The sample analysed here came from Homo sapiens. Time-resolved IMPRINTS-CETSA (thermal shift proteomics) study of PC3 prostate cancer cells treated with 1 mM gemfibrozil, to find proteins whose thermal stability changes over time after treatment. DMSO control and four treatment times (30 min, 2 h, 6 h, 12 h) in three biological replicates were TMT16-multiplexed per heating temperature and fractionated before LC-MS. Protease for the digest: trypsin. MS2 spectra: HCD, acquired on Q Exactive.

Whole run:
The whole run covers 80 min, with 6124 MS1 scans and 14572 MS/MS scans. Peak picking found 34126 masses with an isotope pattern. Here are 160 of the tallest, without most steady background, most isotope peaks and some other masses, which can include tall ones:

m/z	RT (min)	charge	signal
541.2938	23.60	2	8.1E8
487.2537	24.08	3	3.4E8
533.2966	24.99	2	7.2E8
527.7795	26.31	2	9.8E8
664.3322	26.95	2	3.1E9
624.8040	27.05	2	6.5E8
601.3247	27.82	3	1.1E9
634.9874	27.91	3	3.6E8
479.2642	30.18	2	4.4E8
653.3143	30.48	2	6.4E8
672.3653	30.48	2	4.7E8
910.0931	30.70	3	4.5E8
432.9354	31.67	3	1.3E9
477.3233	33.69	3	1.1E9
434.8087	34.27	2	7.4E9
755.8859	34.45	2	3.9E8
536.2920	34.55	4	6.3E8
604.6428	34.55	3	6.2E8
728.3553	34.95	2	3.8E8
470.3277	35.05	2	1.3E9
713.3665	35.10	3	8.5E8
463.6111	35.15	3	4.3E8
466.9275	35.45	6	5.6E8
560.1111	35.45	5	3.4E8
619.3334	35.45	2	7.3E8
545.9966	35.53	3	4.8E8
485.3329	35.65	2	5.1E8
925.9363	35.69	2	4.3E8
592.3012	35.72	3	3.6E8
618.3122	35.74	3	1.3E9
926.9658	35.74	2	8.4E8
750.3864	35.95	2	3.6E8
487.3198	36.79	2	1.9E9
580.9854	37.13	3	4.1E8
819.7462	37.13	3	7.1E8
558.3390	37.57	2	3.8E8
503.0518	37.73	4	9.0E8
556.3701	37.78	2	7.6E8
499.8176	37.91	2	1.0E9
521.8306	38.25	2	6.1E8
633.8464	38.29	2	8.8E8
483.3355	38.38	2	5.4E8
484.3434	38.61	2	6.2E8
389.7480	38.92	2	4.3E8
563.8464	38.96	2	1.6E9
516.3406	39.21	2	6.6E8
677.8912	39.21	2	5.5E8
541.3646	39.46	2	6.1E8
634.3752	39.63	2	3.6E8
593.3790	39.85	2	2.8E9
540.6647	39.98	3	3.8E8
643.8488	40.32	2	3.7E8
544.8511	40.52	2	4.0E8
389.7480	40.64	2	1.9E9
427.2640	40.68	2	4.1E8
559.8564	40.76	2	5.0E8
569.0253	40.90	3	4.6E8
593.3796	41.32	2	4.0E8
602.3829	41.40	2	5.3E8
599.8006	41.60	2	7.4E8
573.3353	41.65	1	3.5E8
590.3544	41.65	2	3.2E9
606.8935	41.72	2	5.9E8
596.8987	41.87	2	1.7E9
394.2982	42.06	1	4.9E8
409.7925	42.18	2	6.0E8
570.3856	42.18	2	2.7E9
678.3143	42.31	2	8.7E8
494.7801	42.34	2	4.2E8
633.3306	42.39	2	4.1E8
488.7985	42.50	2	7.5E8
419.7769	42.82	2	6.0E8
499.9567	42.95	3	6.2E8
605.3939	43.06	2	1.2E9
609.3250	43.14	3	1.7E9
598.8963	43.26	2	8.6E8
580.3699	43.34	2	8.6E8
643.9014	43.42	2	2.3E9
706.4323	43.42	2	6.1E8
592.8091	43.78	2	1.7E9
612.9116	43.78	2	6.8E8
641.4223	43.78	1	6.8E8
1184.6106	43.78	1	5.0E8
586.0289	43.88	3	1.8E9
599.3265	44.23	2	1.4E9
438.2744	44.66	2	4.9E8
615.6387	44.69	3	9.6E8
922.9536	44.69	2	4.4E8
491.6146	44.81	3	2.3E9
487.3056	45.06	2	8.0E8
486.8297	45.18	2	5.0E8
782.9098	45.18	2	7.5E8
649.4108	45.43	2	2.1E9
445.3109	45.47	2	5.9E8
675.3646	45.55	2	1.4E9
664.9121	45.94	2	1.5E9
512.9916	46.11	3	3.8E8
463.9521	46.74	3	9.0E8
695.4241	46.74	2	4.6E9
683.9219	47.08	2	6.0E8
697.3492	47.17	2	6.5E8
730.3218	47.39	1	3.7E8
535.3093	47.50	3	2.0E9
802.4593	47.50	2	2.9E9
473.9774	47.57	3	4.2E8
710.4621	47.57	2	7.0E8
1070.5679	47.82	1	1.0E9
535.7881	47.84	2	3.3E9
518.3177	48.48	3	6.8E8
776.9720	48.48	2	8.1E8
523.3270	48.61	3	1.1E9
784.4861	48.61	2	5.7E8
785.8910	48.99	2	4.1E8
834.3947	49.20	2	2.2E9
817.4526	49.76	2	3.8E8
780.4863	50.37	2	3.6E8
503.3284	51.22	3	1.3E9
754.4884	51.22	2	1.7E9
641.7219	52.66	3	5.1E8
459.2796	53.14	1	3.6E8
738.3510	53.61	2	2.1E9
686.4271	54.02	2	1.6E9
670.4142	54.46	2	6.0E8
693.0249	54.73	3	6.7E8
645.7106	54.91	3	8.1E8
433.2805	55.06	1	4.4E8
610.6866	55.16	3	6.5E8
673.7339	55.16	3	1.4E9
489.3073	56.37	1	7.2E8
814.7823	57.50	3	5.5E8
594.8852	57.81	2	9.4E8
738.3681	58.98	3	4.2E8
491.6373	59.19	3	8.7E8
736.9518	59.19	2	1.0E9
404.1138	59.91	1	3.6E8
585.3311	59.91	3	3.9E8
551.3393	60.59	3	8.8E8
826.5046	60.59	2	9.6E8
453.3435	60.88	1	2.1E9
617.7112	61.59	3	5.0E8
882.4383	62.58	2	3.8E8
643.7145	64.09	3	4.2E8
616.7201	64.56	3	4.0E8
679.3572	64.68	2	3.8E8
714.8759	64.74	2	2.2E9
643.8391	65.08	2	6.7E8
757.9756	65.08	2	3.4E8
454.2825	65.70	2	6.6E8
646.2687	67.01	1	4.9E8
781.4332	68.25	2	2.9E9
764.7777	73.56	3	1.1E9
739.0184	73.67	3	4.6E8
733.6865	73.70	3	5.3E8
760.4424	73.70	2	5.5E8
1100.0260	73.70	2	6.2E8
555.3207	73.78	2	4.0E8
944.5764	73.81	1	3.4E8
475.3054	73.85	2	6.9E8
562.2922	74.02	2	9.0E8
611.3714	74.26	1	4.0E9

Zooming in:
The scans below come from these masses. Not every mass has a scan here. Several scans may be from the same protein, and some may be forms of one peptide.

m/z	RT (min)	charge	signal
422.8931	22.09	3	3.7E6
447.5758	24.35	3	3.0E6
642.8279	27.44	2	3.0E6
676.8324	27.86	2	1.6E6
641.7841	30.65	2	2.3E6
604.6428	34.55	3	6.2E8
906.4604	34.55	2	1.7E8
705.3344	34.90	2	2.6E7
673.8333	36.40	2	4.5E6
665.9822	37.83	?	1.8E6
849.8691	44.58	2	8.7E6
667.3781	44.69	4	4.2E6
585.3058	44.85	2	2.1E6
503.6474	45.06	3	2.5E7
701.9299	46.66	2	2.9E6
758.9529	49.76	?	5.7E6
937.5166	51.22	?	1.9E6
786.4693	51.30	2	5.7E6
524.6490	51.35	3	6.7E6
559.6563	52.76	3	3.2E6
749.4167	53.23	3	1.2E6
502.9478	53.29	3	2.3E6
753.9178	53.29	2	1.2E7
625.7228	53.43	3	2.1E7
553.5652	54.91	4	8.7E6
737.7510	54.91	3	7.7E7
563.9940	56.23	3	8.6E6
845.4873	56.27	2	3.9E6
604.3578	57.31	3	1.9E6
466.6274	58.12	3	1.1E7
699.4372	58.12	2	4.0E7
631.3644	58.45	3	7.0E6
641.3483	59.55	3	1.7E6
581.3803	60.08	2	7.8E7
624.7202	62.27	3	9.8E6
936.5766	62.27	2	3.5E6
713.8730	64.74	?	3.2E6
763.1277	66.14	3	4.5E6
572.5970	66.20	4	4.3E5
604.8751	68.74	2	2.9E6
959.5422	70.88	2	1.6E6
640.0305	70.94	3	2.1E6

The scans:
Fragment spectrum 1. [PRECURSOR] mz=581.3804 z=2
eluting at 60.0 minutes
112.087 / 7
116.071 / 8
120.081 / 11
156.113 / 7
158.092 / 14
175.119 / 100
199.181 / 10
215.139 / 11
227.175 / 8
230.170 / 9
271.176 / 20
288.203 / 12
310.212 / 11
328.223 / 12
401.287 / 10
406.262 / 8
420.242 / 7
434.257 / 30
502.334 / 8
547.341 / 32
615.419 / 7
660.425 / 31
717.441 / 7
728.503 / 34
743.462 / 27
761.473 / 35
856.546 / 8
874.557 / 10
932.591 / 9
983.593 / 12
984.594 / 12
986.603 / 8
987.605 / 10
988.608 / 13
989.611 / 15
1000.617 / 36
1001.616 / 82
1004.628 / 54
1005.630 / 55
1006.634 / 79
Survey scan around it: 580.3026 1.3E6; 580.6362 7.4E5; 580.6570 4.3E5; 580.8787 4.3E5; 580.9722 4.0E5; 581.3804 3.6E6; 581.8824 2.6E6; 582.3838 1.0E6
Explained peaks: y1 175.119 | y2 288.203 | y3 401.287 | y4 502.334 | y5 615.419 | y6 728.503 | b1 434.257 | b2 547.341 | b3 660.425 | b4 761.473 | b5 874.557 | y1-NH3 158.092 | y2-NH3 271.176 | b4-H2O 743.462 | b5-H2O 856.546 | a1 406.262 | int. LL-CO 199.181 | int. LT 215.139 | int. LL 227.175 | int. LLT-H2O 310.212 | int. LLT 328.223 | immonium R-NH3 112.087
Proposed sequence: (+304.21)-ELLTLIR
P(correct): 0.95
Source protein: Peroxisomal acyl-coenzyme A oxidase 1 (ACOX1, Q15067) (or a close relative)

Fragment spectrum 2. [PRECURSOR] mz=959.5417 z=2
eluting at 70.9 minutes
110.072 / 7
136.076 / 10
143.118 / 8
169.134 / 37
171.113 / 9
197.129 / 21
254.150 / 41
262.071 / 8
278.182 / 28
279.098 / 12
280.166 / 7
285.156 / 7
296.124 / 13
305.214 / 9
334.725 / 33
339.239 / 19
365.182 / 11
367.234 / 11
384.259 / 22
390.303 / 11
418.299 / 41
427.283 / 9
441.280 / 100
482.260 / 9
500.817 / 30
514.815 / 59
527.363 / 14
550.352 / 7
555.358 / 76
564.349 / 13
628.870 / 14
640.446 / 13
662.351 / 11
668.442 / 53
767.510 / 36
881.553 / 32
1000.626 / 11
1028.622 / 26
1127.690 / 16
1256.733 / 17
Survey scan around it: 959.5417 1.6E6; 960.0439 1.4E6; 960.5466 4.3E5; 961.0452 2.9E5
Explained peaks: y2 296.124 | y6 662.351 | b1 418.299 | b2 555.358 | b3 668.442 | b4 767.510 | b5 881.553 | b6 1028.622 | b7 1127.690 | b7^2+ 564.349 | b8 1256.733 | b8^2+ 628.870 | y2-NH3 279.098 | a1 390.303 | a2 527.363 | a3 640.446 | a6 1000.626 | int. GL-CO 143.118 | int. PV-CO 169.134 | int. GL 171.113 | int. PV 197.129 | int. PVG 254.150 | int. GLN 285.156 | int. PVGL 367.234 | immonium H 110.072 | immonium Y 136.076 | intact tag 305.214
Proposed sequence: (+304.21)-LHLVNFVEPVGLNY
P(correct): 0.99
Source protein: Peroxisomal acyl-coenzyme A oxidase 1 (ACOX1, Q15067)

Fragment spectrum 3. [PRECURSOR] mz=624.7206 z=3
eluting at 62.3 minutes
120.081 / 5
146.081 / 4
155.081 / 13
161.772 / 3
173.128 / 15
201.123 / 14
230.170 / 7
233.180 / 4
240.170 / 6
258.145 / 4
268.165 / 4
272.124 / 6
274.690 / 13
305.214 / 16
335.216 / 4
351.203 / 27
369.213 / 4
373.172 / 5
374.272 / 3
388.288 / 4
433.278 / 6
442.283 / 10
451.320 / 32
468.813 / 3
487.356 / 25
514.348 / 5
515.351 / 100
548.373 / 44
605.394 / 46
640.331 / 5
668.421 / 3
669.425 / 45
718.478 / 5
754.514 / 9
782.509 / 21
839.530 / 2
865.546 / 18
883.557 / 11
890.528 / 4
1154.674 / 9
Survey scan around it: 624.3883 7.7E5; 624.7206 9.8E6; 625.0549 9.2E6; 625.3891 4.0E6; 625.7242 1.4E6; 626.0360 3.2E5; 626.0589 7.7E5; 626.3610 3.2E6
Explained peaks: y1 451.320 | y2 548.373 | y2^2+ 274.690 | y3 605.394 | y4 718.478 | y6 890.528 | b2 515.351 | b4 669.425 | b5 782.509 | b6 883.557 | b9 1154.674 | b6-H2O 865.546 | a1 374.272 | a2 487.356 | a5 754.514 | int. PG 155.081 | int. TV-CO 173.128 | int. TV 201.123 | int. TVG 258.145 | int. LPG 268.165 | int. VGD 272.124 | int. PGIT 369.213 | int. TVGD 373.172 | intact tag 305.214
Proposed sequence: (+304.21)-PLPGITVGDIGPK(+304.21)
P(correct): 0.99
Source protein: Peroxisomal acyl-coenzyme A oxidase 1 (ACOX1, Q15067)

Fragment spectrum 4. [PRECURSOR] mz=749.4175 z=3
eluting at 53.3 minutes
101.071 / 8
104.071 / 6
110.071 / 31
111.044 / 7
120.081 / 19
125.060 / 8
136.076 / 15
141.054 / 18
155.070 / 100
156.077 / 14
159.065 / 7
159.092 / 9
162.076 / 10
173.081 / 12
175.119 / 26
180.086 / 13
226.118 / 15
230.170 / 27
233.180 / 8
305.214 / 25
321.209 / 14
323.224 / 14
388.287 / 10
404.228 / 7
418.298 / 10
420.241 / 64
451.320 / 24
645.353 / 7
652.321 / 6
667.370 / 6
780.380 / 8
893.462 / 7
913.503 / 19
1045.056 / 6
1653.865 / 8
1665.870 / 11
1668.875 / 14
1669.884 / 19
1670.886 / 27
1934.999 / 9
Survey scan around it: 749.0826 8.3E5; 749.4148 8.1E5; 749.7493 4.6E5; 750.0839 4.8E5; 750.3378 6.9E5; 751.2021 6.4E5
Explained peaks: y1 175.119 | y4 652.321 | y5 780.380 | y6 893.462 | y11^2+ 913.503 | b1 420.241 | b3 645.353 | immonium Q 101.071 | immonium F 120.081 | immonium Y 136.076 | immonium W 159.092 | intact tag 305.214
Proposed sequence: (+304.21)-DPQFQK(+304.21)LQQWYR selected as M+1
P(correct): 0.99
Source protein: Glucose-6-phosphate isomerase (GPI, P06744)

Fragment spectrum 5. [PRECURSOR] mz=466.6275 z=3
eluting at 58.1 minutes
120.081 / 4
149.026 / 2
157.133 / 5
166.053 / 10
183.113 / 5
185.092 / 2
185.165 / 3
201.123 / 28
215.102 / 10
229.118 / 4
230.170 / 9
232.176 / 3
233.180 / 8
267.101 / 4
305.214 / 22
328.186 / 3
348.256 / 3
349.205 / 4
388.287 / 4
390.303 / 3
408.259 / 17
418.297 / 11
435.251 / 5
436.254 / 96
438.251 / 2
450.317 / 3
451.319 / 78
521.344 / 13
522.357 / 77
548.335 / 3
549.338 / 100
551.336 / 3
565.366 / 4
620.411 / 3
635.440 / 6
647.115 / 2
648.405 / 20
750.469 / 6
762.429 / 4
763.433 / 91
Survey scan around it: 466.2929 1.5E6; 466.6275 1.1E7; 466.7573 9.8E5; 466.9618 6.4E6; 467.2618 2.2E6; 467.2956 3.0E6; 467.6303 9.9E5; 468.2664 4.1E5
Explained peaks: y1 451.319 | y2 522.357 | y3 635.440 | y4 750.469 | b1 436.254 | b2 549.338 | b3 648.405 | b4 763.433 | a1 408.259 | a2 521.344 | a3 620.411 | int. DL-CO 201.123 | int. VD 215.102 | int. DL 229.118 | int. LVD 328.186 | intact tag 305.214
Proposed sequence: (+304.21)-MLVDLAK(+304.21)
P(correct): 0.99
Source protein: Glucose-6-phosphate isomerase (GPI, P06744)

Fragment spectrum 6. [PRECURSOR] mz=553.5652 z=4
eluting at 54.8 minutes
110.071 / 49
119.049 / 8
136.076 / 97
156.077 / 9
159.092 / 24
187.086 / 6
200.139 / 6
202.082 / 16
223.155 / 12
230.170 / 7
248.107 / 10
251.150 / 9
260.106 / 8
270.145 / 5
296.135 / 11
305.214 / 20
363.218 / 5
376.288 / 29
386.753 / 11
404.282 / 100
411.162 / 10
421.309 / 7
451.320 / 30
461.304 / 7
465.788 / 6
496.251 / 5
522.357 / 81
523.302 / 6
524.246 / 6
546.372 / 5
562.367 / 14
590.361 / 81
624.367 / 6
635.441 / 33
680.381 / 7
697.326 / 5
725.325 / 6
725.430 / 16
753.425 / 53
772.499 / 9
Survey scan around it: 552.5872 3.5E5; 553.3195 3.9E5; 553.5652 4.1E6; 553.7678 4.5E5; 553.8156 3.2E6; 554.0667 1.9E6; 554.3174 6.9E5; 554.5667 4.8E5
Explained peaks: y1 451.320 | y2 522.357 | y3 635.441 | y4 772.499 | y4^2+ 386.753 | y6^2+ 465.788 | y7^2+ 523.302 | y10^2+ 680.381 | b1 404.282 | b2 590.361 | b3 753.425 | a1 376.288 | a2 562.367 | a3 725.430 | int. SN 202.082 | int. HI-CO 223.155 | int. HI 251.150 | int. GTH 296.135 | int. DGTH 411.162 | immonium H 110.071 | immonium Y 136.076 | immonium W 159.092 | intact tag 305.214
Proposed sequence: (+304.21)-VWYVSNIDGTHIAK(+304.21)
P(correct): 0.99
Source protein: Glucose-6-phosphate isomerase (GPI, P06744)

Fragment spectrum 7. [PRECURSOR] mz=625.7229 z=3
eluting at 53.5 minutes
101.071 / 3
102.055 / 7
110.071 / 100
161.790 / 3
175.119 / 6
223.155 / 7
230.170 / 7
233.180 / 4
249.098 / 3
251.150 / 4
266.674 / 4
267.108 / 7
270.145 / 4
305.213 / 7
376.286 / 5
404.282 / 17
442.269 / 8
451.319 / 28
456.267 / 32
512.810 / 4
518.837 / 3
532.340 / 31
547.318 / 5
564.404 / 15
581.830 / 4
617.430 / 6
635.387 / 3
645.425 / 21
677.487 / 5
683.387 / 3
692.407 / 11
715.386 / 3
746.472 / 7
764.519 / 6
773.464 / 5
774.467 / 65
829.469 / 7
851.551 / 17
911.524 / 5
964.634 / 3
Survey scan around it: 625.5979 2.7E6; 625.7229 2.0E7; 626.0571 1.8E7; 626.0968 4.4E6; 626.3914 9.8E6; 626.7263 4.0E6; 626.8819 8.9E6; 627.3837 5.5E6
Explained peaks: y1 451.319 | y2 564.404 | y3 677.487 | y4 764.519 | y5 851.551 | y6 964.634 | b1 404.282 | b2 532.340 | b3 645.425 | b4 774.467 | b5 911.524 | b5^2+ 456.267 | b6^2+ 512.810 | b7-H2O^2+ 547.318 | a1 376.286 | a3 617.430 | a4 746.472 | int. HI-CO 223.155 | int. EH-H2O 249.098 | int. HI 251.150 | int. EH 267.108 | immonium Q 101.071 | immonium E 102.055 | immonium H 110.071 | intact tag 305.213
Proposed sequence: (+304.21)-VQIEHISSLIK(+304.21)
P(correct): 0.99
Source protein: 26S proteasome non-ATPase regulatory subunit 11 (PSMD11, O00231)

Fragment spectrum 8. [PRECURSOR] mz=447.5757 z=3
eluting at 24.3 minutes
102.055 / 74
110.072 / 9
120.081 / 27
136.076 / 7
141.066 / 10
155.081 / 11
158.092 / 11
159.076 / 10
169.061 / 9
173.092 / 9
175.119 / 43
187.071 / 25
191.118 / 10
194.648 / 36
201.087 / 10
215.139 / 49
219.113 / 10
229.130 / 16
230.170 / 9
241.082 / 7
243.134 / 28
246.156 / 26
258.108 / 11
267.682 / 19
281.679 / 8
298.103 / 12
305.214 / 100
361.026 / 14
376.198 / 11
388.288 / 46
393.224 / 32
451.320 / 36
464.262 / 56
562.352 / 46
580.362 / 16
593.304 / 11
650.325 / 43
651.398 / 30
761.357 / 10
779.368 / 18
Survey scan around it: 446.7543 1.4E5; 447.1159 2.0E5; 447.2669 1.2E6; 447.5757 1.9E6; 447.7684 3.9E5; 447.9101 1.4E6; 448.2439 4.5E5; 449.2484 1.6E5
Explained peaks: y1 175.119 | y2 246.156 | y3 393.224 | y4 464.262 | y5 593.304 | y6 650.325 | y7 779.368 | b2 562.352 | b2^2+ 281.679 | y1-NH3 158.092 | y2-NH3 229.130 | y3-NH3 376.198 | y7-H2O 761.357 | int. GEA 258.108 | immonium E 102.055 | immonium F 120.081 | intact tag 305.214
Proposed sequence: K(+304.21)EEGEAFAR
P(correct): 0.75
Competing matches: (+304.21)-KEEGEAFAR [0.25]
Same sequence; the site is what is uncertain.
Source protein: Ras-related protein Rab-2A (RAB2A, P61019)

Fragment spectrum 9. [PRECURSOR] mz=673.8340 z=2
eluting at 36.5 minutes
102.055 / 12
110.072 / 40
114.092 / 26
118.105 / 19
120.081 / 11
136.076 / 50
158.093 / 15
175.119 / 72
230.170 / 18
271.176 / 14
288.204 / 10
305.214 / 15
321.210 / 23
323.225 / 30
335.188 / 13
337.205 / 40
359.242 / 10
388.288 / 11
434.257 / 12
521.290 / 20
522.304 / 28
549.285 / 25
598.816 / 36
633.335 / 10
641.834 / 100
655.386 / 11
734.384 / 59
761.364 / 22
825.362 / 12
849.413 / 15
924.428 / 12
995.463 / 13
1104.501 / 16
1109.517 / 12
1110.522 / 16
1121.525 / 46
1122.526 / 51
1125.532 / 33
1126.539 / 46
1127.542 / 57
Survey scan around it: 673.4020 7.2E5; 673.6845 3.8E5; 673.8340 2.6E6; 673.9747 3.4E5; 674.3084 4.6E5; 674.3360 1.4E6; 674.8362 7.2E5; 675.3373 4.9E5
Explained peaks: y1 175.119 | y2 288.204 | y3 359.242 | y4 522.304 | b1 434.257 | b2 549.285 | b4 825.362 | y1-NH3 158.093 | y2-NH3 271.176 | y5-H2O 633.335 | y6-CH4SO 734.384 | y7-CH4SO 849.413 | b4-CH4SO 761.364 | b5-CH4SO 924.428 | b6-CH4SO 995.463 | a2 521.290 | p-CH4SO^2+ 641.834 | immonium E 102.055 | immonium Y 136.076 | intact tag 305.214
Proposed sequence: (+304.21)-EDM(+15.99)EYALR
P(correct): 0.99
Source protein: Serine/arginine-rich splicing factor 9 (SRSF9, Q13242)

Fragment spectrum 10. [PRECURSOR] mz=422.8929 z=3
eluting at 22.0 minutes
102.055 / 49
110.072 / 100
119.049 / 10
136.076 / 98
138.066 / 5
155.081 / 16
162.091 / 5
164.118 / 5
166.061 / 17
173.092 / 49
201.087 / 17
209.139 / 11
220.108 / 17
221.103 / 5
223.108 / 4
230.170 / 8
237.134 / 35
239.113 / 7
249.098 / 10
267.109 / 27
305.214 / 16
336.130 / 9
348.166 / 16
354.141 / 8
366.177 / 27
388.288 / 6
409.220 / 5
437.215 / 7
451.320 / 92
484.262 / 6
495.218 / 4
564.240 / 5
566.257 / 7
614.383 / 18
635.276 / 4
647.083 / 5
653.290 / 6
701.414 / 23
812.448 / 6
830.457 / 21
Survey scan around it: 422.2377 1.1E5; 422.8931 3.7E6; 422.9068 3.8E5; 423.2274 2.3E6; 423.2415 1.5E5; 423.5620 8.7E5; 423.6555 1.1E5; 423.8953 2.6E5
Explained peaks: y1 451.320 | y2 614.383 | y3 701.414 | y4 830.457 | y5^2+ 484.262 | b2 201.087 | b4 437.215 | b5 566.257 | b6 653.290 | y4-H2O 812.448 | b6-H2O 635.276 | a2 173.092 | a4 409.220 | int. VH-CO 209.139 | int. VH 237.134 | int. HE-CO 239.113 | int. HE-H2O 249.098 | int. HE 267.109 | int. HES-H2O 336.130 | int. EVH-H2O 348.166 | int. HES 354.141 | int. EVH 366.177 | int. EVHE 495.218 | immonium E 102.055 | immonium H 110.072 | immonium Y 136.076 | intact tag 305.214
Proposed sequence: AEVHESYK(+304.21)
P(correct): 0.99
Source protein: Peroxisomal acyl-coenzyme A oxidase 1 (ACOX1, Q15067)

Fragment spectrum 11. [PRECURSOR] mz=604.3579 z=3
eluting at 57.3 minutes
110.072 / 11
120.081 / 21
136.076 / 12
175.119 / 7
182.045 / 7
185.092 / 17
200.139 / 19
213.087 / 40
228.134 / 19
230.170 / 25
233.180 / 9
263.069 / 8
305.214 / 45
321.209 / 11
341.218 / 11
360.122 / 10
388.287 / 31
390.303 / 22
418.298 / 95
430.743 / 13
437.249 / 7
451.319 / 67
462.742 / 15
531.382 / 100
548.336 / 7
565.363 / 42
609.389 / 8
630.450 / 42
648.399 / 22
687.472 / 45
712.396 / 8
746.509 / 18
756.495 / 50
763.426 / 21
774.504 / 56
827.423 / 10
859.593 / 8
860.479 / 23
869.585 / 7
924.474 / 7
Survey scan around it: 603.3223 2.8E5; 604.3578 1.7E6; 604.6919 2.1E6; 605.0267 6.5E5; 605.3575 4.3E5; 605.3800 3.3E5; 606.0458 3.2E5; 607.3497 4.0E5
Explained peaks: y1 451.319 | y2 565.363 | y3 712.396 | y4 827.423 | y5 924.474 | y5^2+ 462.742 | b1 418.298 | b2 531.382 | b3 630.450 | b4 687.472 | b5 774.504 | y2-NH3 548.336 | y3-CH4SO 648.399 | y4-CH4SO 763.426 | y5-CH4SO 860.479 | y5-CH4SO^2+ 430.743 | b5-H2O 756.495 | a1 390.303 | a5 746.509 | int. PD-CO 185.092 | int. PD 213.087 | int. DM(+15.99) 263.069 | int. PDM(+15.99) 360.122 | intact tag 305.214
Proposed sequence: (+304.21)-LLVGSLPDM(+15.99)NK(+304.21)
P(correct): 0.99
Source protein: Glycogen [starch] synthase, muscle (GYS1, P13807)

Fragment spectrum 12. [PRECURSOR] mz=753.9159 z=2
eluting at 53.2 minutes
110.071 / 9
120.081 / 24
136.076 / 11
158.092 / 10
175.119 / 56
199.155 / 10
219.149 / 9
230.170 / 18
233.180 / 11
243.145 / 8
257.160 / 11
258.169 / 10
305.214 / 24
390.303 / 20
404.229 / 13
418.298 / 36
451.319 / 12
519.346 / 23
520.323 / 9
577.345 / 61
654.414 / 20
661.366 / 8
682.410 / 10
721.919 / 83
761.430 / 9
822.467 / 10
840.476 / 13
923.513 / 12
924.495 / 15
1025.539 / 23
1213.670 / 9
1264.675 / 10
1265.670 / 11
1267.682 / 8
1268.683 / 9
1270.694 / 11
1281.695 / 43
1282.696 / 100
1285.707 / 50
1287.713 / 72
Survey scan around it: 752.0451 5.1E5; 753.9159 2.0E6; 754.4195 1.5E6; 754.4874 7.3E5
Explained peaks: y1 175.119 | y4 520.323 | b1 418.298 | b2 519.346 | b3 682.410 | b5 840.476 | y1-NH3 158.092 | y2-NH3 257.160 | y3-NH3 404.229 | y7-CH4SO 761.430 | y8-CH4SO 924.495 | y9-CH4SO 1025.539 | b5-H2O 822.467 | b6-CH4SO 923.513 | a1 390.303 | a3 654.414 | p-CH4SO^2+ 721.919 | immonium F 120.081 | immonium Y 136.076 | intact tag 305.214
Proposed sequence: (+304.21)-LTYGTM(+15.99)VFVR
P(correct): 0.99
Source protein: Peroxisomal acyl-coenzyme A oxidase 1 (ACOX1, Q15067)

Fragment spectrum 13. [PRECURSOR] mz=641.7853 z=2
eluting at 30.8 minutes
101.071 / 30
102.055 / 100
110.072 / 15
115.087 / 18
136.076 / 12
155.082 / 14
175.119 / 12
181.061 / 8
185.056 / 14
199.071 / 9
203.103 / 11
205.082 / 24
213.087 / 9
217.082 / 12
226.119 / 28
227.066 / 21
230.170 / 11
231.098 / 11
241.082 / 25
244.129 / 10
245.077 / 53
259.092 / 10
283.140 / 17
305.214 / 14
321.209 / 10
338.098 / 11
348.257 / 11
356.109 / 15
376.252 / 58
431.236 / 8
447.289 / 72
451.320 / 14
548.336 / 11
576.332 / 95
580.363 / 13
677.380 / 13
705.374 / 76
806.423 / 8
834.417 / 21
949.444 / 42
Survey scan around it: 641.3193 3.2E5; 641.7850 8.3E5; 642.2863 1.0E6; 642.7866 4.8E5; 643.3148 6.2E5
Explained peaks: y2 205.082 | b1 376.252 | b2 447.289 | b3 576.332 | b4 705.374 | b5 834.417 | b6 949.444 | a1 348.257 | a3 548.336 | a4 677.380 | a5 806.423 | int. ED-CO 217.082 | int. ED-H2O 227.066 | int. EE-CO 231.098 | int. EE-H2O 241.082 | int. ED 245.077 | int. EE 259.092 | immonium E 102.055 | intact tag 305.214
Proposed sequence: (+304.21)-AAEEEDEAD
P(correct): 0.99
Source protein: Parathymosin (PTMS, P20962)

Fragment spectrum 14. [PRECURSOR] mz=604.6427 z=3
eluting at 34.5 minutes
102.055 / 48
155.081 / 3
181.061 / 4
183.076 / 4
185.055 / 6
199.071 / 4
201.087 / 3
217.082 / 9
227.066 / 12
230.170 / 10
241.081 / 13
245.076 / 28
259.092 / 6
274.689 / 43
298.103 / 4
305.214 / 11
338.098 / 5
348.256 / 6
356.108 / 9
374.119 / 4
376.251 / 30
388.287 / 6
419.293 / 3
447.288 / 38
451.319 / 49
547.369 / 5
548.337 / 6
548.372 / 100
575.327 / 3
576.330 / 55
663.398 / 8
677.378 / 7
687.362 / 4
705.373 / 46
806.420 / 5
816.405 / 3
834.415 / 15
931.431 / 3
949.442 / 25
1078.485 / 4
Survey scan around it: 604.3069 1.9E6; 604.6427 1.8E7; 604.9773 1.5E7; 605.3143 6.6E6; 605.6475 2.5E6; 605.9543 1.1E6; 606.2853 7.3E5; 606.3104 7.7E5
Compared with scan 13, this peptide measures about 529.35 Da heavier. Recurring here: scan 13's b1, b2, b3, b4, b5 and b6.
Explained peaks: y1 451.319 | y2 548.372 | y2^2+ 274.689 | y3 663.398 | b1 376.251 | b2 447.288 | b3 576.330 | b4 705.373 | b5 834.415 | b6 949.442 | b7 1078.485 | b4-H2O 687.362 | b5-H2O 816.405 | b6-H2O 931.431 | a1 348.256 | a2 419.293 | a3 548.337 | a4 677.378 | a5 806.420 | int. AE-H2O 183.076 | int. AE 201.087 | int. ED-CO 217.082 | int. ED-H2O 227.066 | int. EE-H2O 241.081 | int. ED 245.076 | int. EE 259.092 | int. EED-H2O 356.108 | int. EED 374.119 | immonium E 102.055 | intact tag 305.214
Proposed sequence: (+304.21)-AAEEEDEADPK(+304.21)
P(correct): 0.99
Source protein: Parathymosin (PTMS, P20962)

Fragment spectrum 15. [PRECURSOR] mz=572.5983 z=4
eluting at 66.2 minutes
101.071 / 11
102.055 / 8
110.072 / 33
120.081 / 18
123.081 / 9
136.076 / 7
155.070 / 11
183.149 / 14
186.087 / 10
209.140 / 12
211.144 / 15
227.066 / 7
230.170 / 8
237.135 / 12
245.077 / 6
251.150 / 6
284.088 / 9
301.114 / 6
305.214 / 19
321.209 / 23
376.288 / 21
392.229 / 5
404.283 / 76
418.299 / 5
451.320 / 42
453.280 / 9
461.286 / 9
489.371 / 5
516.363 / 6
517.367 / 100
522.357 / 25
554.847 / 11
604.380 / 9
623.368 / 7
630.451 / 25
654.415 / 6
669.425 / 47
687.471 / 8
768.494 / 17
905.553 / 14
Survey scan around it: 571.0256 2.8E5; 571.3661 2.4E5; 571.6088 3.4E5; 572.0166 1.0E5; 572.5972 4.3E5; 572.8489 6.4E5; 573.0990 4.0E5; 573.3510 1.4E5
Explained peaks: y1 451.320 | y2 522.357 | y3 669.425 | y4 768.494 | y5 905.553 | y5^2+ 453.280 | b1 404.283 | b2 517.367 | b3 630.451 | b4 687.471 | a1 376.288 | a2 489.371 | int. PL-CO 183.149 | int. GQ 186.087 | int. HV-CO 209.140 | int. PL 211.144 | int. DE-H2O 227.066 | int. HV 237.135 | int. DE 245.077 | int. IH 251.150 | int. GQD 301.114 | int. PLIH 461.286 | immonium Q 101.071 | immonium E 102.055 | immonium H 110.072 | immonium F 120.081 | intact tag 305.214
Proposed sequence: (+304.21)-VLLGQDEPLIHVFAK(+304.21)
P(correct): 0.99
Source protein: Proteasome assembly chaperone 3 (PSMG3, Q9BT73)

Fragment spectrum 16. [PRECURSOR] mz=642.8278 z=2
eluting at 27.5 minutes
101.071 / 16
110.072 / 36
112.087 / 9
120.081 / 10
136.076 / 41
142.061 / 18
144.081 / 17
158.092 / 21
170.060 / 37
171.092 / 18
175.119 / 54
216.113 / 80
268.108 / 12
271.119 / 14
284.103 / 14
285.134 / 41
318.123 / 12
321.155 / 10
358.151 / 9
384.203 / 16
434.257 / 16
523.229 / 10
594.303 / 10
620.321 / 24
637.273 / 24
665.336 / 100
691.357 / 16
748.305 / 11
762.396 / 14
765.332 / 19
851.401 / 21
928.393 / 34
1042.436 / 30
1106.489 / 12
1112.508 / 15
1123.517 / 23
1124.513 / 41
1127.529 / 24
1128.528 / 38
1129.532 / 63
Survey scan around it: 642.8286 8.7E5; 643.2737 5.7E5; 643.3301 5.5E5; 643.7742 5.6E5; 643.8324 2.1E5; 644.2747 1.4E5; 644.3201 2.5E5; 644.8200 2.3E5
Explained peaks: y1 175.119 | y5 594.303 | y6 665.336 | y8 851.401 | b1 434.257 | b3 620.321 | b4 691.357 | b5 762.396 | y1-NH3 158.092 | y2-NH3 321.155 | immonium Q 101.071 | immonium R-NH3 112.087 | immonium Y 136.076
Proposed sequence: (+304.21)-EADAAQGYR
P(correct): 0.99
Source protein: Glycogen [starch] synthase, muscle (GYS1, P13807)

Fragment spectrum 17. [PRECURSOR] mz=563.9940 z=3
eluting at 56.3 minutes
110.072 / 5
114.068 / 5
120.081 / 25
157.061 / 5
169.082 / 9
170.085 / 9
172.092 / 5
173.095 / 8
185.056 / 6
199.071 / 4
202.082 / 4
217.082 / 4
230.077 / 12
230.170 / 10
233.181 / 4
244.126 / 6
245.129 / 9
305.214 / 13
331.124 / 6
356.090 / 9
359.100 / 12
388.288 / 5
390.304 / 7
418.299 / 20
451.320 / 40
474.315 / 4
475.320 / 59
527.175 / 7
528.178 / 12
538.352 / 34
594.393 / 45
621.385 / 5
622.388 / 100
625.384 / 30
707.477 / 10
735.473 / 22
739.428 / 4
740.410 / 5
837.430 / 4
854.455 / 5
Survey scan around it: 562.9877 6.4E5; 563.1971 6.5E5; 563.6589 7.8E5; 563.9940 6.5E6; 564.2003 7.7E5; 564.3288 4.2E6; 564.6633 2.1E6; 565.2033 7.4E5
Explained peaks: y1 451.320 | y2 538.352 | y3 625.384 | y4 740.410 | y5 854.455 | b1 418.299 | b2 475.320 | b3 622.388 | b4 735.473 | y5-NH3 837.430 | a1 390.304 | a3 594.393 | a4 707.477 | int. NN(+0.98)-CO 202.082 | int. NN(+0.98) 230.077 | int. TNN(+0.98) 331.124 | immonium F 120.081 | intact tag 305.214
Proposed sequence: (+304.21)-LGFITNN(+0.98)SSK(+304.21)
P(correct): 0.60
Competing matches: (+304.21)-LGFITN(+0.98)NSSK(+304.21) [0.40]
Same sequence; the site is what is uncertain.
Source protein: Glycerol-3-phosphate phosphatase (PGP, A6NDG6)

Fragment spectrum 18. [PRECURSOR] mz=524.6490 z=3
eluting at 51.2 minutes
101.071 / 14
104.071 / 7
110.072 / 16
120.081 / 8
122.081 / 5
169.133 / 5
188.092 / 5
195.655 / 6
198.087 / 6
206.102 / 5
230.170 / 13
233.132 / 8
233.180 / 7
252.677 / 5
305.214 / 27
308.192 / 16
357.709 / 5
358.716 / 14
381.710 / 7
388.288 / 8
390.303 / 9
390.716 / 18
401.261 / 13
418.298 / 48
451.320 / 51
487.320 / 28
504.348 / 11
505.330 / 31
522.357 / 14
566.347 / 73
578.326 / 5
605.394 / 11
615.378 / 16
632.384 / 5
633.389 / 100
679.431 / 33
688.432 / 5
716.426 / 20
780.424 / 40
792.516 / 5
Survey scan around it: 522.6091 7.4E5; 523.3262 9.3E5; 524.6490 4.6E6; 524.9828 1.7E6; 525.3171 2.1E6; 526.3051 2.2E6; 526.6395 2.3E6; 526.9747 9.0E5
Explained peaks: y1 451.320 | y2 566.347 | y3 679.431 | y4 792.516 | b1 418.298 | b2 505.330 | b3 633.389 | b4 780.424 | b2-H2O 487.320 | b3-H2O 615.378 | b4-CH4SO 716.426 | a1 390.303 | a3 605.394 | immonium Q 101.071 | intact tag 305.214
Proposed sequence: (+304.21)-LSQM(+15.99)ILDK(+304.21)
P(correct): 0.99
Source protein: 26S proteasome non-ATPase regulatory subunit 11 (PSMD11, O00231)

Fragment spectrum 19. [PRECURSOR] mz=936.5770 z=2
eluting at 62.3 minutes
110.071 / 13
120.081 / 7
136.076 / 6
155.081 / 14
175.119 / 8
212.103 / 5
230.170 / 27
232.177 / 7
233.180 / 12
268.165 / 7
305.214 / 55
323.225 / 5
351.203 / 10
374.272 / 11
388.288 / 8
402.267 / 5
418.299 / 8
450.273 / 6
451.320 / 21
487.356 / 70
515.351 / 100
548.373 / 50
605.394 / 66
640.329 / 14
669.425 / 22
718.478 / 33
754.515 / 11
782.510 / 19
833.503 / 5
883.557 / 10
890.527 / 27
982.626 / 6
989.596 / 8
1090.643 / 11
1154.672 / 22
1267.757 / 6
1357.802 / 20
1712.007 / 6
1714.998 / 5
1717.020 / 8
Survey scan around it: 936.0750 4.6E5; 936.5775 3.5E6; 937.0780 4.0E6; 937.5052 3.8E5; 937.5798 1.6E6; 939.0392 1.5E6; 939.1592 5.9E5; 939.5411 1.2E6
Same neutral mass as scan 3, at another charge and at about the same time. Shared peaks include scan 3's b5, b6, b9, y1, y2, y3, y4 and y6.
Explained peaks: y1 451.320 | y2 548.373 | y3 605.394 | y4 718.478 | y5 833.503 | y6 890.527 | y7 989.596 | y8 1090.643 | y11 1357.802 | b1 402.267 | b2 515.351 | b4 669.425 | b5 782.510 | b6 883.557 | b7 982.626 | b9 1154.672 | b10 1267.757 | a1 374.272 | a2 487.356 | a5 754.515 | int. PG 155.081 | int. LPG 268.165 | intact tag 305.214
Proposed sequence: (+304.21)-PLPGITVGDIGPK(+304.21)
P(correct): 0.99
Source protein: Peroxisomal acyl-coenzyme A oxidase 1 (ACOX1, Q15067)

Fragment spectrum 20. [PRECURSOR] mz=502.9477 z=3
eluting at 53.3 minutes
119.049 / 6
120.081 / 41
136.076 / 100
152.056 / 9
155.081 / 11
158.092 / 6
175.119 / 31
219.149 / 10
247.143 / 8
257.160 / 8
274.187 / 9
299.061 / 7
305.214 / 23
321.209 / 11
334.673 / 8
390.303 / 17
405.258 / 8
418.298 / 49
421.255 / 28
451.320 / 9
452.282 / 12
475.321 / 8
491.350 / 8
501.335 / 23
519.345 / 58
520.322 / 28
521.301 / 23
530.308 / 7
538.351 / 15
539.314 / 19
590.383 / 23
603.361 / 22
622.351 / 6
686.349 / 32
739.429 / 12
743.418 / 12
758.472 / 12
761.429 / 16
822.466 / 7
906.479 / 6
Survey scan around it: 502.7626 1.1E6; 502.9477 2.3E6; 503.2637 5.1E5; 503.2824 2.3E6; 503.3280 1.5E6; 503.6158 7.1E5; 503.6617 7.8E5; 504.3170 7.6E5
The same neutral mass as scan 12, in a different charge state and at about the same time. The peaks in common include scan 12's b1, b2, y1 and y4.
Explained peaks: y1 175.119 | y2 274.187 | y3 421.255 | y4 520.322 | b1 418.298 | b2 519.345 | b4 739.429 | y1-NH3 158.092 | y2-NH3 257.160 | y5-CH4SO 603.361 | y7-CH4SO 761.429 | b2-H2O 501.335 | b5-H2O 822.466 | a1 390.303 | a2 491.350 | int. VF-CO 219.149 | int. VF 247.143 | immonium F 120.081 | immonium Y 136.076 | intact tag 305.214
Proposed sequence: (+304.21)-LTYGTM(+15.99)VFVR
P(correct): 0.99
Source protein: Peroxisomal acyl-coenzyme A oxidase 1 (ACOX1, Q15067)

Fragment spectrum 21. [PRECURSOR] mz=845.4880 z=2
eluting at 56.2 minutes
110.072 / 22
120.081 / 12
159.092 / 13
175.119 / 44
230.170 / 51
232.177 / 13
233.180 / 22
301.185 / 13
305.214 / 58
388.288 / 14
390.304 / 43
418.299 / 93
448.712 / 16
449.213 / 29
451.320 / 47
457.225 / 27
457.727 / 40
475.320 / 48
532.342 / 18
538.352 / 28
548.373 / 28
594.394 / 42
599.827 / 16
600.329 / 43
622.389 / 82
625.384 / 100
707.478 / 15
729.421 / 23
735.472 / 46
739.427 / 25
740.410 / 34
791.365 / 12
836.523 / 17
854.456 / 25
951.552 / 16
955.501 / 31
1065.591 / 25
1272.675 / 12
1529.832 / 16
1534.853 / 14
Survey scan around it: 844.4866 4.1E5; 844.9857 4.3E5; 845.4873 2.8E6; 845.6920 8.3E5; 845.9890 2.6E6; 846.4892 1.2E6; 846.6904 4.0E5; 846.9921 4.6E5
Explained peaks: y1 451.320 | y2 538.352 | y3 625.384 | y4 739.427 | y5 854.456 | y6 955.501 | y9 1272.675 | b1 418.299 | b2 475.320 | b3 622.389 | b4 735.472 | b5 836.523 | b6 951.552 | b7 1065.591 | a1 390.304 | a3 594.394 | a4 707.478 | immonium F 120.081 | intact tag 305.214
Proposed sequence: (+304.21)-LGFITN(+0.98)NSSK(+304.21)
P(correct): 0.70
Competing matches: (+304.21)-LGFITNN(+0.98)SSK(+304.21) [0.30]
Same sequence; the site is what is uncertain.
Source protein: Glycerol-3-phosphate phosphatase (PGP, A6NDG6)

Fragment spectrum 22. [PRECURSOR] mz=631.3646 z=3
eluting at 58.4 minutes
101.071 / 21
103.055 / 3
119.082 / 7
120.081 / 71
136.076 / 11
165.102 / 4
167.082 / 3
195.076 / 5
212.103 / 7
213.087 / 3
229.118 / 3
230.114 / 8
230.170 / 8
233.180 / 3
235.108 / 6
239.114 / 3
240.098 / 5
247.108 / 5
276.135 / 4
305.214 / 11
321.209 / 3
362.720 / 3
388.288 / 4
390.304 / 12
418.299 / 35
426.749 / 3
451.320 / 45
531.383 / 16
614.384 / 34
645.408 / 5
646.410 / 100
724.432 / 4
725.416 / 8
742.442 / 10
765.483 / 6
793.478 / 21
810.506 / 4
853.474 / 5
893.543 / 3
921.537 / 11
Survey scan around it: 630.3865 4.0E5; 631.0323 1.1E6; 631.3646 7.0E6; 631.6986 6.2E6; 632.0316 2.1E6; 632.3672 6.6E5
Explained peaks: y1 451.320 | y2 614.384 | y3 742.442 | b1 418.299 | b2 531.383 | b3 646.410 | b4 793.478 | b5 921.537 | y3-H2O 724.432 | y3-NH3 725.416 | y4-NH3 853.474 | a1 390.304 | a4 765.483 | a5 893.543 | int. QT-H2O 212.103 | int. LD 229.118 | int. QT 230.114 | int. FQ 276.135 | immonium Q 101.071 | immonium F 120.081 | immonium Y 136.076 | intact tag 305.214
Proposed sequence: (+304.21)-ILDFQTQQYK(+304.21)
P(correct): 0.99
Source protein: Peroxisomal acyl-coenzyme A oxidase 1 (ACOX1, Q15067)

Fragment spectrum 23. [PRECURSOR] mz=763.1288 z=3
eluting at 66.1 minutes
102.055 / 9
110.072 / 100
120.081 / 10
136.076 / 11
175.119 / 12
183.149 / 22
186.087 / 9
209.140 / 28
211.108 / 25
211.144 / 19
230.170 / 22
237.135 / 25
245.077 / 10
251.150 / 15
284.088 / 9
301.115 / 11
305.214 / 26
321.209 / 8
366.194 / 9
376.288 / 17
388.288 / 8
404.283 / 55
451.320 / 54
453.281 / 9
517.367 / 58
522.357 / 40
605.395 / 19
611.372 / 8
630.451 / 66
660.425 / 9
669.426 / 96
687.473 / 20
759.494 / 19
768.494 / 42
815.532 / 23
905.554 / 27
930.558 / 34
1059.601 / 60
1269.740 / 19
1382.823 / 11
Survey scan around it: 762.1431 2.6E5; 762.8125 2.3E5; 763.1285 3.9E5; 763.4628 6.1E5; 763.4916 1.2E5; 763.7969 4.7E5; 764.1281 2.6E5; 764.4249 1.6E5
The same neutral mass as scan 15, at another charge and at about the same time. The peaks in common include scan 15's b3, b4, y1, y2, y3, y4, y5 and y5^2+.
Explained peaks: y1 451.320 | y2 522.357 | y3 669.426 | y4 768.494 | y5 905.554 | y5^2+ 453.281 | b1 404.283 | b2 517.367 | b3 630.451 | b4 687.473 | b5 815.532 | b6 930.558 | b7 1059.601 | b9 1269.740 | b10 1382.823 | a1 376.288 | int. PL-CO 183.149 | int. GQ 186.087 | int. HV-CO 209.140 | int. PL 211.144 | int. HV 237.135 | int. DE 245.077 | int. IH 251.150 | int. GQD 301.115 | immonium E 102.055 | immonium H 110.072 | immonium F 120.081 | intact tag 305.214
Proposed sequence: (+304.21)-VLLGQDEPLIHVFAK(+304.21)
P(correct): 0.99
Source protein: Proteasome assembly chaperone 3 (PSMG3, Q9BT73)

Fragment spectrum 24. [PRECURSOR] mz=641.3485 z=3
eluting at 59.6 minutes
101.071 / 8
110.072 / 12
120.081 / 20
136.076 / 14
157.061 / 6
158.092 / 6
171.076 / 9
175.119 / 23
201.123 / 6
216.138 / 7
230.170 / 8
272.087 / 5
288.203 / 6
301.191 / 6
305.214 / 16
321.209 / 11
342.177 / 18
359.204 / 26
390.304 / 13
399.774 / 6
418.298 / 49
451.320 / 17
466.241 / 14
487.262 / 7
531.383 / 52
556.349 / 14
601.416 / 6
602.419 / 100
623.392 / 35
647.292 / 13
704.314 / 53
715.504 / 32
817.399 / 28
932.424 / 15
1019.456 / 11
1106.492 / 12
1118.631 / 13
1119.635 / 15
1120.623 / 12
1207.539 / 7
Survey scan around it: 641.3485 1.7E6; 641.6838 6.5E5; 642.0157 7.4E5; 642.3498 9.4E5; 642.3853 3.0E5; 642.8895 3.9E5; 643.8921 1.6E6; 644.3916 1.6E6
Explained peaks: y1 175.119 | y3 359.204 | y4 487.262 | y5 647.292 | y6 704.314 | y7 817.399 | y8 932.424 | y9 1019.456 | y10 1106.492 | y11 1207.539 | b1 418.298 | b2 531.383 | b3 602.419 | b4 715.504 | y1-NH3 158.092 | y3-NH3 342.177 | a1 390.304 | immonium Q 101.071 | intact tag 305.214
Proposed sequence: (+304.21)-LLALTSSDLGC(+57.02)QPSR
P(correct): 0.99
Source protein: Transmembrane protein 192 (TMEM192, Q8IY95)

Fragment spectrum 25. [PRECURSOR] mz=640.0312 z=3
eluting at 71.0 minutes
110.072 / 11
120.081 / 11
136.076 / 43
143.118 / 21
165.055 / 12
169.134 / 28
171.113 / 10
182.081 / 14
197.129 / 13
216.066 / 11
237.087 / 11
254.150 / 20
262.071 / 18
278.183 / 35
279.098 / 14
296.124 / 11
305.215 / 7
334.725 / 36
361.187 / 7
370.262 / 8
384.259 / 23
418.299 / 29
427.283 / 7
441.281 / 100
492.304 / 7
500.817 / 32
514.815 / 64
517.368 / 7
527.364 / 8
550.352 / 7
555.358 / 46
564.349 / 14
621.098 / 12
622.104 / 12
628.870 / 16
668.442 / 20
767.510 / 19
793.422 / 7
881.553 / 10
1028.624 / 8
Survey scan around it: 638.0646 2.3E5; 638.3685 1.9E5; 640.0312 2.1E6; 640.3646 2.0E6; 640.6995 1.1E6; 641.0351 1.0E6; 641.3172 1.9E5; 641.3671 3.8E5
The same neutral mass as scan 2, in a different charge state and at about the same time. The peaks in common include that scan's b2, b3, b4, b5, b6, b7^2+, b8^2+ and y2.
Explained peaks: y1 182.081 | y2 296.124 | b1 418.299 | b2 555.358 | b2^2+ 278.183 | b3 668.442 | b3^2+ 334.725 | b4 767.510 | b4^2+ 384.259 | b5 881.553 | b5^2+ 441.281 | b6 1028.624 | b6^2+ 514.815 | b7^2+ 564.349 | b8^2+ 628.870 | y2-NH3 279.098 | a2 527.364 | int. GL-CO 143.118 | int. PV-CO 169.134 | int. GL 171.113 | int. PV 197.129 | int. PVG 254.150 | int. VNF 361.187 | immonium H 110.072 | immonium F 120.081 | immonium Y 136.076 | intact tag 305.215
Proposed sequence: (+304.21)-LHLVNFVEPVGLNY
P(correct): 0.99
Source protein: Peroxisomal acyl-coenzyme A oxidase 1 (ACOX1, Q15067)

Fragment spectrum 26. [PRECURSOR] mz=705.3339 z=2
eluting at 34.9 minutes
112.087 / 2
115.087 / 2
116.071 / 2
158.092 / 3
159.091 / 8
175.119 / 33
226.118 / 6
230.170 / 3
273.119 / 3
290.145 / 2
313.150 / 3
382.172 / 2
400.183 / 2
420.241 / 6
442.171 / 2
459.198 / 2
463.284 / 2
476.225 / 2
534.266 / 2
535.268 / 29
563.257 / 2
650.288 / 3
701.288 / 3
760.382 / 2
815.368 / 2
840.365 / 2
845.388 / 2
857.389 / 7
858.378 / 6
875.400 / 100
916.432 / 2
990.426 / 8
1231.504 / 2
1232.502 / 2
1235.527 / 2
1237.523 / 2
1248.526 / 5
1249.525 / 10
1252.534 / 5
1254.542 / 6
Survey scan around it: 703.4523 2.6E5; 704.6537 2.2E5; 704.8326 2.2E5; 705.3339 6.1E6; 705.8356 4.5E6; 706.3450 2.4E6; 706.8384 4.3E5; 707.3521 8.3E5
Explained peaks: y1 175.119 | y2 290.145 | y3 476.225 | y4 563.257 | y5 650.288 | y7 875.400 | y8 990.426 | b1 420.241 | b2 535.268 | b4 760.382 | y1-NH3 158.092 | y2-NH3 273.119 | y3-NH3 459.198 | y7-H2O 857.389 | y7-NH3 858.378 | b6-H2O 916.432 | int. PQ 226.118 | int. PQS 313.150 | int. PQSS 400.183 | int. PQSSWD 701.288 | immonium R-NH3 112.087 | immonium W 159.091
Proposed sequence: (+304.21)-DDPQSSWDR
P(correct): 0.99
Source protein: Apolipoprotein A-I (APOA1, P15497, Bos taurus), a common contaminant

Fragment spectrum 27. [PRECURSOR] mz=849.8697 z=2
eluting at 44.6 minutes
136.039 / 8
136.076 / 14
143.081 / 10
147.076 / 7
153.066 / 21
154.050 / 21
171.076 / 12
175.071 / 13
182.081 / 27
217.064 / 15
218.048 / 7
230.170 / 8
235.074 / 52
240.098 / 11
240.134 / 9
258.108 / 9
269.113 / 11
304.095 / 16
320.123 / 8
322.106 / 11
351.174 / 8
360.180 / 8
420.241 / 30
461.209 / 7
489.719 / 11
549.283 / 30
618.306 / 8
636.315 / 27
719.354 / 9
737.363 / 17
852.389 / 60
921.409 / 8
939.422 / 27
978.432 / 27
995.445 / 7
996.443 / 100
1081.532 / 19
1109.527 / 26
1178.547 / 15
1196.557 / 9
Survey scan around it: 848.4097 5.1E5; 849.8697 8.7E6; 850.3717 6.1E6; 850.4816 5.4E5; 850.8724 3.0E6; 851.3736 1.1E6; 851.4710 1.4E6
Explained peaks: y1 182.081 | y2 269.113 | b1 420.241 | b2 549.283 | b3 636.315 | b4 737.363 | b5 852.389 | b6 939.422 | b7 996.443 | b8 1109.527 | b9 1196.557 | b3-H2O 618.306 | b4-H2O 719.354 | b6-H2O 921.409 | b7-H2O 978.432 | b9-H2O 1178.547 | a8 1081.532 | int. SS-CO 147.076 | int. SS 175.071 | int. SM(+15.99)-H2O 217.064 | int. SM(+15.99) 235.074 | int. SM(+15.99)S-H2O 304.095 | int. SM(+15.99)S 322.106 | immonium Y 136.076
Proposed sequence: (+304.21)-DESTDSGLSM(+15.99)SSY
P(correct): 0.99
Source protein: Transcriptional coactivator YAP1 (YAP1, P46937)

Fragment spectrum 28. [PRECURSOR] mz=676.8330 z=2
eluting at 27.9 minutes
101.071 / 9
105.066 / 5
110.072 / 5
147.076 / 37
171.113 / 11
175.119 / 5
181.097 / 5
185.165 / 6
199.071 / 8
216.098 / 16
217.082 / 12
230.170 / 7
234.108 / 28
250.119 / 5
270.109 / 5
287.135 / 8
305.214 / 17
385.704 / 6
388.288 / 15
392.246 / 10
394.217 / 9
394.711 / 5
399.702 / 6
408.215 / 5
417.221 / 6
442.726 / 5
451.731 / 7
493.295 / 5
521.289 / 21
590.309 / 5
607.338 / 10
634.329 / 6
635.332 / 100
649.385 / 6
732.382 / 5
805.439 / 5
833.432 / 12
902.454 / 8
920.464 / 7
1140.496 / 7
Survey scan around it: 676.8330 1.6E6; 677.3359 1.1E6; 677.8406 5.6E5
Explained peaks: y1 147.076 | y2 234.108 | b1 392.246 | b2 521.289 | b3 635.332 | b4 732.382 | b5 833.432 | b6 920.464 | y2-H2O 216.098 | y2-NH3 217.082 | y3-H2O 287.135 | b6-H2O 902.454 | a2 493.295 | a3 607.338 | a5 805.439 | immonium Q 101.071 | intact tag 305.214
Proposed sequence: (+304.21)-SENPTSQASQ
P(correct): 0.99
Source protein: LIM domain-binding protein 1 (LDB1, Q86U70)

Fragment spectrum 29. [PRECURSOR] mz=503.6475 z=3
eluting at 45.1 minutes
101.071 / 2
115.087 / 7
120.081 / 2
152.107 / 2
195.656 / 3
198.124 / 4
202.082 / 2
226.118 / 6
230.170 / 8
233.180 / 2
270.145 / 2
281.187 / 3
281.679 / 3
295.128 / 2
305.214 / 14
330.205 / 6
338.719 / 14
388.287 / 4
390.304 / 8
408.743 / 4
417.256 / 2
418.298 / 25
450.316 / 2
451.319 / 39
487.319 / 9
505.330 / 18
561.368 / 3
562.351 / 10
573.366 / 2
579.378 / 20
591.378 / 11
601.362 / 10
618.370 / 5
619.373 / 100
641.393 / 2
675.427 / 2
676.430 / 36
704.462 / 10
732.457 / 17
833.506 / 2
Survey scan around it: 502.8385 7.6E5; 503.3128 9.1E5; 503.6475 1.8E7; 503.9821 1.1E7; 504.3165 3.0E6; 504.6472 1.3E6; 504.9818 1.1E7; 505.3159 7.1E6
Explained peaks: y1 451.319 | y2 579.378 | y3 676.430 | y3^2+ 338.719 | b1 418.298 | b5 833.506 | y2-H2O 561.368 | y2-NH3 562.351 | y2-NH3^2+ 281.679 | y3-NH3^2+ 330.205 | a1 390.304 | immonium Q 101.071 | intact tag 305.214
Proposed sequence: (+304.21)-LNTSIPQK(+304.21)
P(correct): 0.45
Competing matches: (+304.21)-LNTSLPQK(+304.21) [0.45]
I/L variants: identical fragment masses.
Source protein: Rap guanine nucleotide exchange factor 6 (RAPGEF6, Q8TEU7) (or a close relative)

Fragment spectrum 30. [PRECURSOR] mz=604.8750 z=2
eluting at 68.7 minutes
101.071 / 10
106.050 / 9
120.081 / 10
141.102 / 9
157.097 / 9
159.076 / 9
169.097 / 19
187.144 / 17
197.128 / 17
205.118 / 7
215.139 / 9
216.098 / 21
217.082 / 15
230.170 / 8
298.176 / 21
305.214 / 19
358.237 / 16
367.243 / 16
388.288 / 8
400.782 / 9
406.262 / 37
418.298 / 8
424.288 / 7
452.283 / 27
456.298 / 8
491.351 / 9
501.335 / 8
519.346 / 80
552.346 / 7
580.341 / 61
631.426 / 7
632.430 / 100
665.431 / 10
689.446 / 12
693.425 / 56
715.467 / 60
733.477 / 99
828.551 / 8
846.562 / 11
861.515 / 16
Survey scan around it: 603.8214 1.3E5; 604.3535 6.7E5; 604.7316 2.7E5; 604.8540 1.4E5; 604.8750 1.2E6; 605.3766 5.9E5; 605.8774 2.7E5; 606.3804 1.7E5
Explained peaks: y1 106.050 | y2 205.118 | b1 406.262 | b2 519.346 | b3 632.430 | b4 733.477 | b5 846.562 | b2-H2O 501.335 | b4-H2O 715.467 | b5-H2O 828.551 | a2 491.351 | int. GV 157.097 | int. TG 159.076 | int. LT-CO 187.144 | int. LT-H2O 197.128 | int. LT 215.139 | intact tag 305.214
Proposed sequence: (+304.21)-TILTLTGVS
P(correct): 0.99
Source protein: Glycerol-3-phosphate phosphatase (PGP, A6NDG6)

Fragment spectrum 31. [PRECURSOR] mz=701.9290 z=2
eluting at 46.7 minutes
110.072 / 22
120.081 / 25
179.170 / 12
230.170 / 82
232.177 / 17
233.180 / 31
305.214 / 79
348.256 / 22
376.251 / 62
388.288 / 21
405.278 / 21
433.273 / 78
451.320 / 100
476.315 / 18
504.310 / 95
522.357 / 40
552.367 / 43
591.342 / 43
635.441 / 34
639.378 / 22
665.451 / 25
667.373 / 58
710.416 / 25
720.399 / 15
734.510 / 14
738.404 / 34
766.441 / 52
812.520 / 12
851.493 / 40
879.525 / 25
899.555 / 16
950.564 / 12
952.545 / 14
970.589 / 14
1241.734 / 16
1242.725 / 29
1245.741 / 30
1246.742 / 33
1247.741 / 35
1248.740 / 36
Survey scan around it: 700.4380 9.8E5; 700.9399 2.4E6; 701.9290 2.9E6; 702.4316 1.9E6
Explained peaks: y1 451.320 | y2 552.367 | y3 665.451 | y4 812.520 | y5 899.555 | y6 970.589 | b1 433.273 | b2 504.310 | b3 591.342 | b4 738.404 | b5 851.493 | b6 952.545 | b4-H2O 720.399 | a1 405.278 | a2 476.315 | a4 710.416 | immonium F 120.081 | intact tag 305.214
Proposed sequence: (+304.21)-QASFLTK(+304.21)
P(correct): 0.99
Source protein: Ras-related protein Rab-21 (RAB21, Q9UL25)

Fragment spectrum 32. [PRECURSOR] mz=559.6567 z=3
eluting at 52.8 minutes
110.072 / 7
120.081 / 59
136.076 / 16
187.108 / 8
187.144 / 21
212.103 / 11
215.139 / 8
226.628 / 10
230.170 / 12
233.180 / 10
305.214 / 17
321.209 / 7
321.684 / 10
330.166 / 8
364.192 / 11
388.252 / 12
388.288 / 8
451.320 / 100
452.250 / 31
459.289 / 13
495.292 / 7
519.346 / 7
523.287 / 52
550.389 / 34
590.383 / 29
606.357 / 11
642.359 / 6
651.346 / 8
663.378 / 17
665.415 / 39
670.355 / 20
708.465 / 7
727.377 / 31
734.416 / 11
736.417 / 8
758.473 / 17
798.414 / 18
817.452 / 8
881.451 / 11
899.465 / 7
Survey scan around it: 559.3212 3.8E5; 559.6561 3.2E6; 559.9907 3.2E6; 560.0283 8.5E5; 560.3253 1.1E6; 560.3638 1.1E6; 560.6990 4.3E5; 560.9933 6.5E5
Explained peaks: y1 451.320 | y2 550.389 | y3 665.415 | b1 452.250 | b2 523.287 | b3 670.355 | b4 727.377 | b5 798.414 | b6 899.465 | b2-CH4SO 459.289 | b3-CH4SO 606.357 | b4-CH4SO 663.378 | b5-CH4SO 734.416 | b6-H2O 881.451 | a2 495.292 | a3 642.359 | int. TL-CO 187.144 | int. TL 215.139 | int. TLD 330.166 | immonium F 120.081 | intact tag 305.214
Proposed sequence: (+304.21)-M(+15.99)AFGATLDVK(+304.21)
P(correct): 0.99
Source protein: Protein transport protein Sec23B (SEC23B, Q15437)

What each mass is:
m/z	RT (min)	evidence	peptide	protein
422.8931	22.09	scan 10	AEVHESYK(+304.21)	ACOX1
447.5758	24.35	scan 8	K(+304.21)EEGEAFAR (site uncertain)	RAB2A
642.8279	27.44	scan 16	(+304.21)-EADAAQGYR	GYS1
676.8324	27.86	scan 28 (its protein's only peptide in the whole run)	(+304.21)-SENPTSQASQ	LDB1 (rests on one peptide)
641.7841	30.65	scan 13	(+304.21)-AAEEEDEAD	PTMS
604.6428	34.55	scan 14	(+304.21)-AAEEEDEADPK(+304.21)	PTMS
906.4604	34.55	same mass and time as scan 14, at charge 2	(+304.21)-AAEEEDEADPK(+304.21)	PTMS
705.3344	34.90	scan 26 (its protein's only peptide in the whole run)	(+304.21)-DDPQSSWDR	APOA1 of Bos taurus, a contaminant (rests on one peptide)
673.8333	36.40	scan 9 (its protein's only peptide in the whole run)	(+304.21)-EDM(+15.99)EYALR	SRSF9 (rests on one peptide)
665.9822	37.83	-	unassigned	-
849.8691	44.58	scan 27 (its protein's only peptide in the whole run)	(+304.21)-DESTDSGLSM(+15.99)SSY	YAP1 (rests on one peptide)
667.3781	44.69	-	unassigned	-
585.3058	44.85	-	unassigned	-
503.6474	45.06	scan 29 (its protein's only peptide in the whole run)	(+304.21)-LNTSIPQK(+304.21) (I or L uncertain)	RAPGEF6 (or a close relative) (rests on one peptide)
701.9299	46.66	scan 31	(+304.21)-QASFLTK(+304.21)	RAB21
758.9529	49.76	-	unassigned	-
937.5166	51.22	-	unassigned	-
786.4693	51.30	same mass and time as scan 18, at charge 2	(+304.21)-LSQM(+15.99)ILDK(+304.21)	PSMD11
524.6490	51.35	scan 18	(+304.21)-LSQM(+15.99)ILDK(+304.21)	PSMD11
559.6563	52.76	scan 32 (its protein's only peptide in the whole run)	(+304.21)-M(+15.99)AFGATLDVK(+304.21)	SEC23B (rests on one peptide)
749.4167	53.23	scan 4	(+304.21)-DPQFQK(+304.21)LQQWYR selected as M+1	GPI
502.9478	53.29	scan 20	(+304.21)-LTYGTM(+15.99)VFVR	ACOX1
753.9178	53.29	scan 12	(+304.21)-LTYGTM(+15.99)VFVR	ACOX1
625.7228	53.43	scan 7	(+304.21)-VQIEHISSLIK(+304.21)	PSMD11
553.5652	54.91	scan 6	(+304.21)-VWYVSNIDGTHIAK(+304.21)	GPI
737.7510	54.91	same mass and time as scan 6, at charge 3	(+304.21)-VWYVSNIDGTHIAK(+304.21)	GPI
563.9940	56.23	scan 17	(+304.21)-LGFITNN(+0.98)SSK(+304.21) (site uncertain)	PGP
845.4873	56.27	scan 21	(+304.21)-LGFITN(+0.98)NSSK(+304.21) (site uncertain)	PGP
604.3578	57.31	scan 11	(+304.21)-LLVGSLPDM(+15.99)NK(+304.21)	GYS1
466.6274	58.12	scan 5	(+304.21)-MLVDLAK(+304.21)	GPI
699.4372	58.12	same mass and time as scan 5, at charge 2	(+304.21)-MLVDLAK(+304.21)	GPI
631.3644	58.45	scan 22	(+304.21)-ILDFQTQQYK(+304.21)	ACOX1
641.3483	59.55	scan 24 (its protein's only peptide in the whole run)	(+304.21)-LLALTSSDLGC(+57.02)QPSR	TMEM192 (rests on one peptide)
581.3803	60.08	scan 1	(+304.21)-ELLTLIR	ACOX1 (or a close relative)
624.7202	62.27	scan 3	(+304.21)-PLPGITVGDIGPK(+304.21)	ACOX1
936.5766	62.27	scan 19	(+304.21)-PLPGITVGDIGPK(+304.21)	ACOX1
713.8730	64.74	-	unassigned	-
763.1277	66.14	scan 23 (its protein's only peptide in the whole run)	(+304.21)-VLLGQDEPLIHVFAK(+304.21)	PSMG3 (rests on one peptide)
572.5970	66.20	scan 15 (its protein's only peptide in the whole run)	(+304.21)-VLLGQDEPLIHVFAK(+304.21)	PSMG3 (rests on one peptide)
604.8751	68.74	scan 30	(+304.21)-TILTLTGVS	PGP
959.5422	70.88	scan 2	(+304.21)-LHLVNFVEPVGLNY	ACOX1
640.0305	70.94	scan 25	(+304.21)-LHLVNFVEPVGLNY	ACOX1

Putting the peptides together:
- Scans 1, 2, 3, 10, 12, 19, 20, 22 and 25: 6 peptides of Peroxisomal acyl-coenzyme A oxidase 1 (ACOX1, Q15067). These scans cover residues 91-104, 217-229, 273-282, 321-330, 594-600 and 644-651 of its 660 residues. 1 of the peptides could also come from a close relative.
- Scans 4, 5 and 6: 3 peptides of Glucose-6-phosphate isomerase (GPI, P06744). These scans cover residues 7-18, 67-73 and 181-194 of its 558 residues.
- Scans 7 and 18: 2 peptides of 26S proteasome non-ATPase regulatory subunit 11 (PSMD11, O00231). These scans cover residues 345-355 and 365-372 of its 422 residues.
- Scans 11 and 16: 2 peptides of Glycogen [starch] synthase, muscle (GYS1, P13807). These scans cover residues 408-418 and 627-635 of its 737 residues.
- Scans 13 and 14: 2 peptides of Parathymosin (PTMS, P20962). These scans cover residues 82-92 of its 102 residues.
- Scans 17, 21 and 30: 2 peptides of Glycerol-3-phosphate phosphatase (PGP, A6NDG6). These scans cover residues 63-72 and 276-284 of its 321 residues.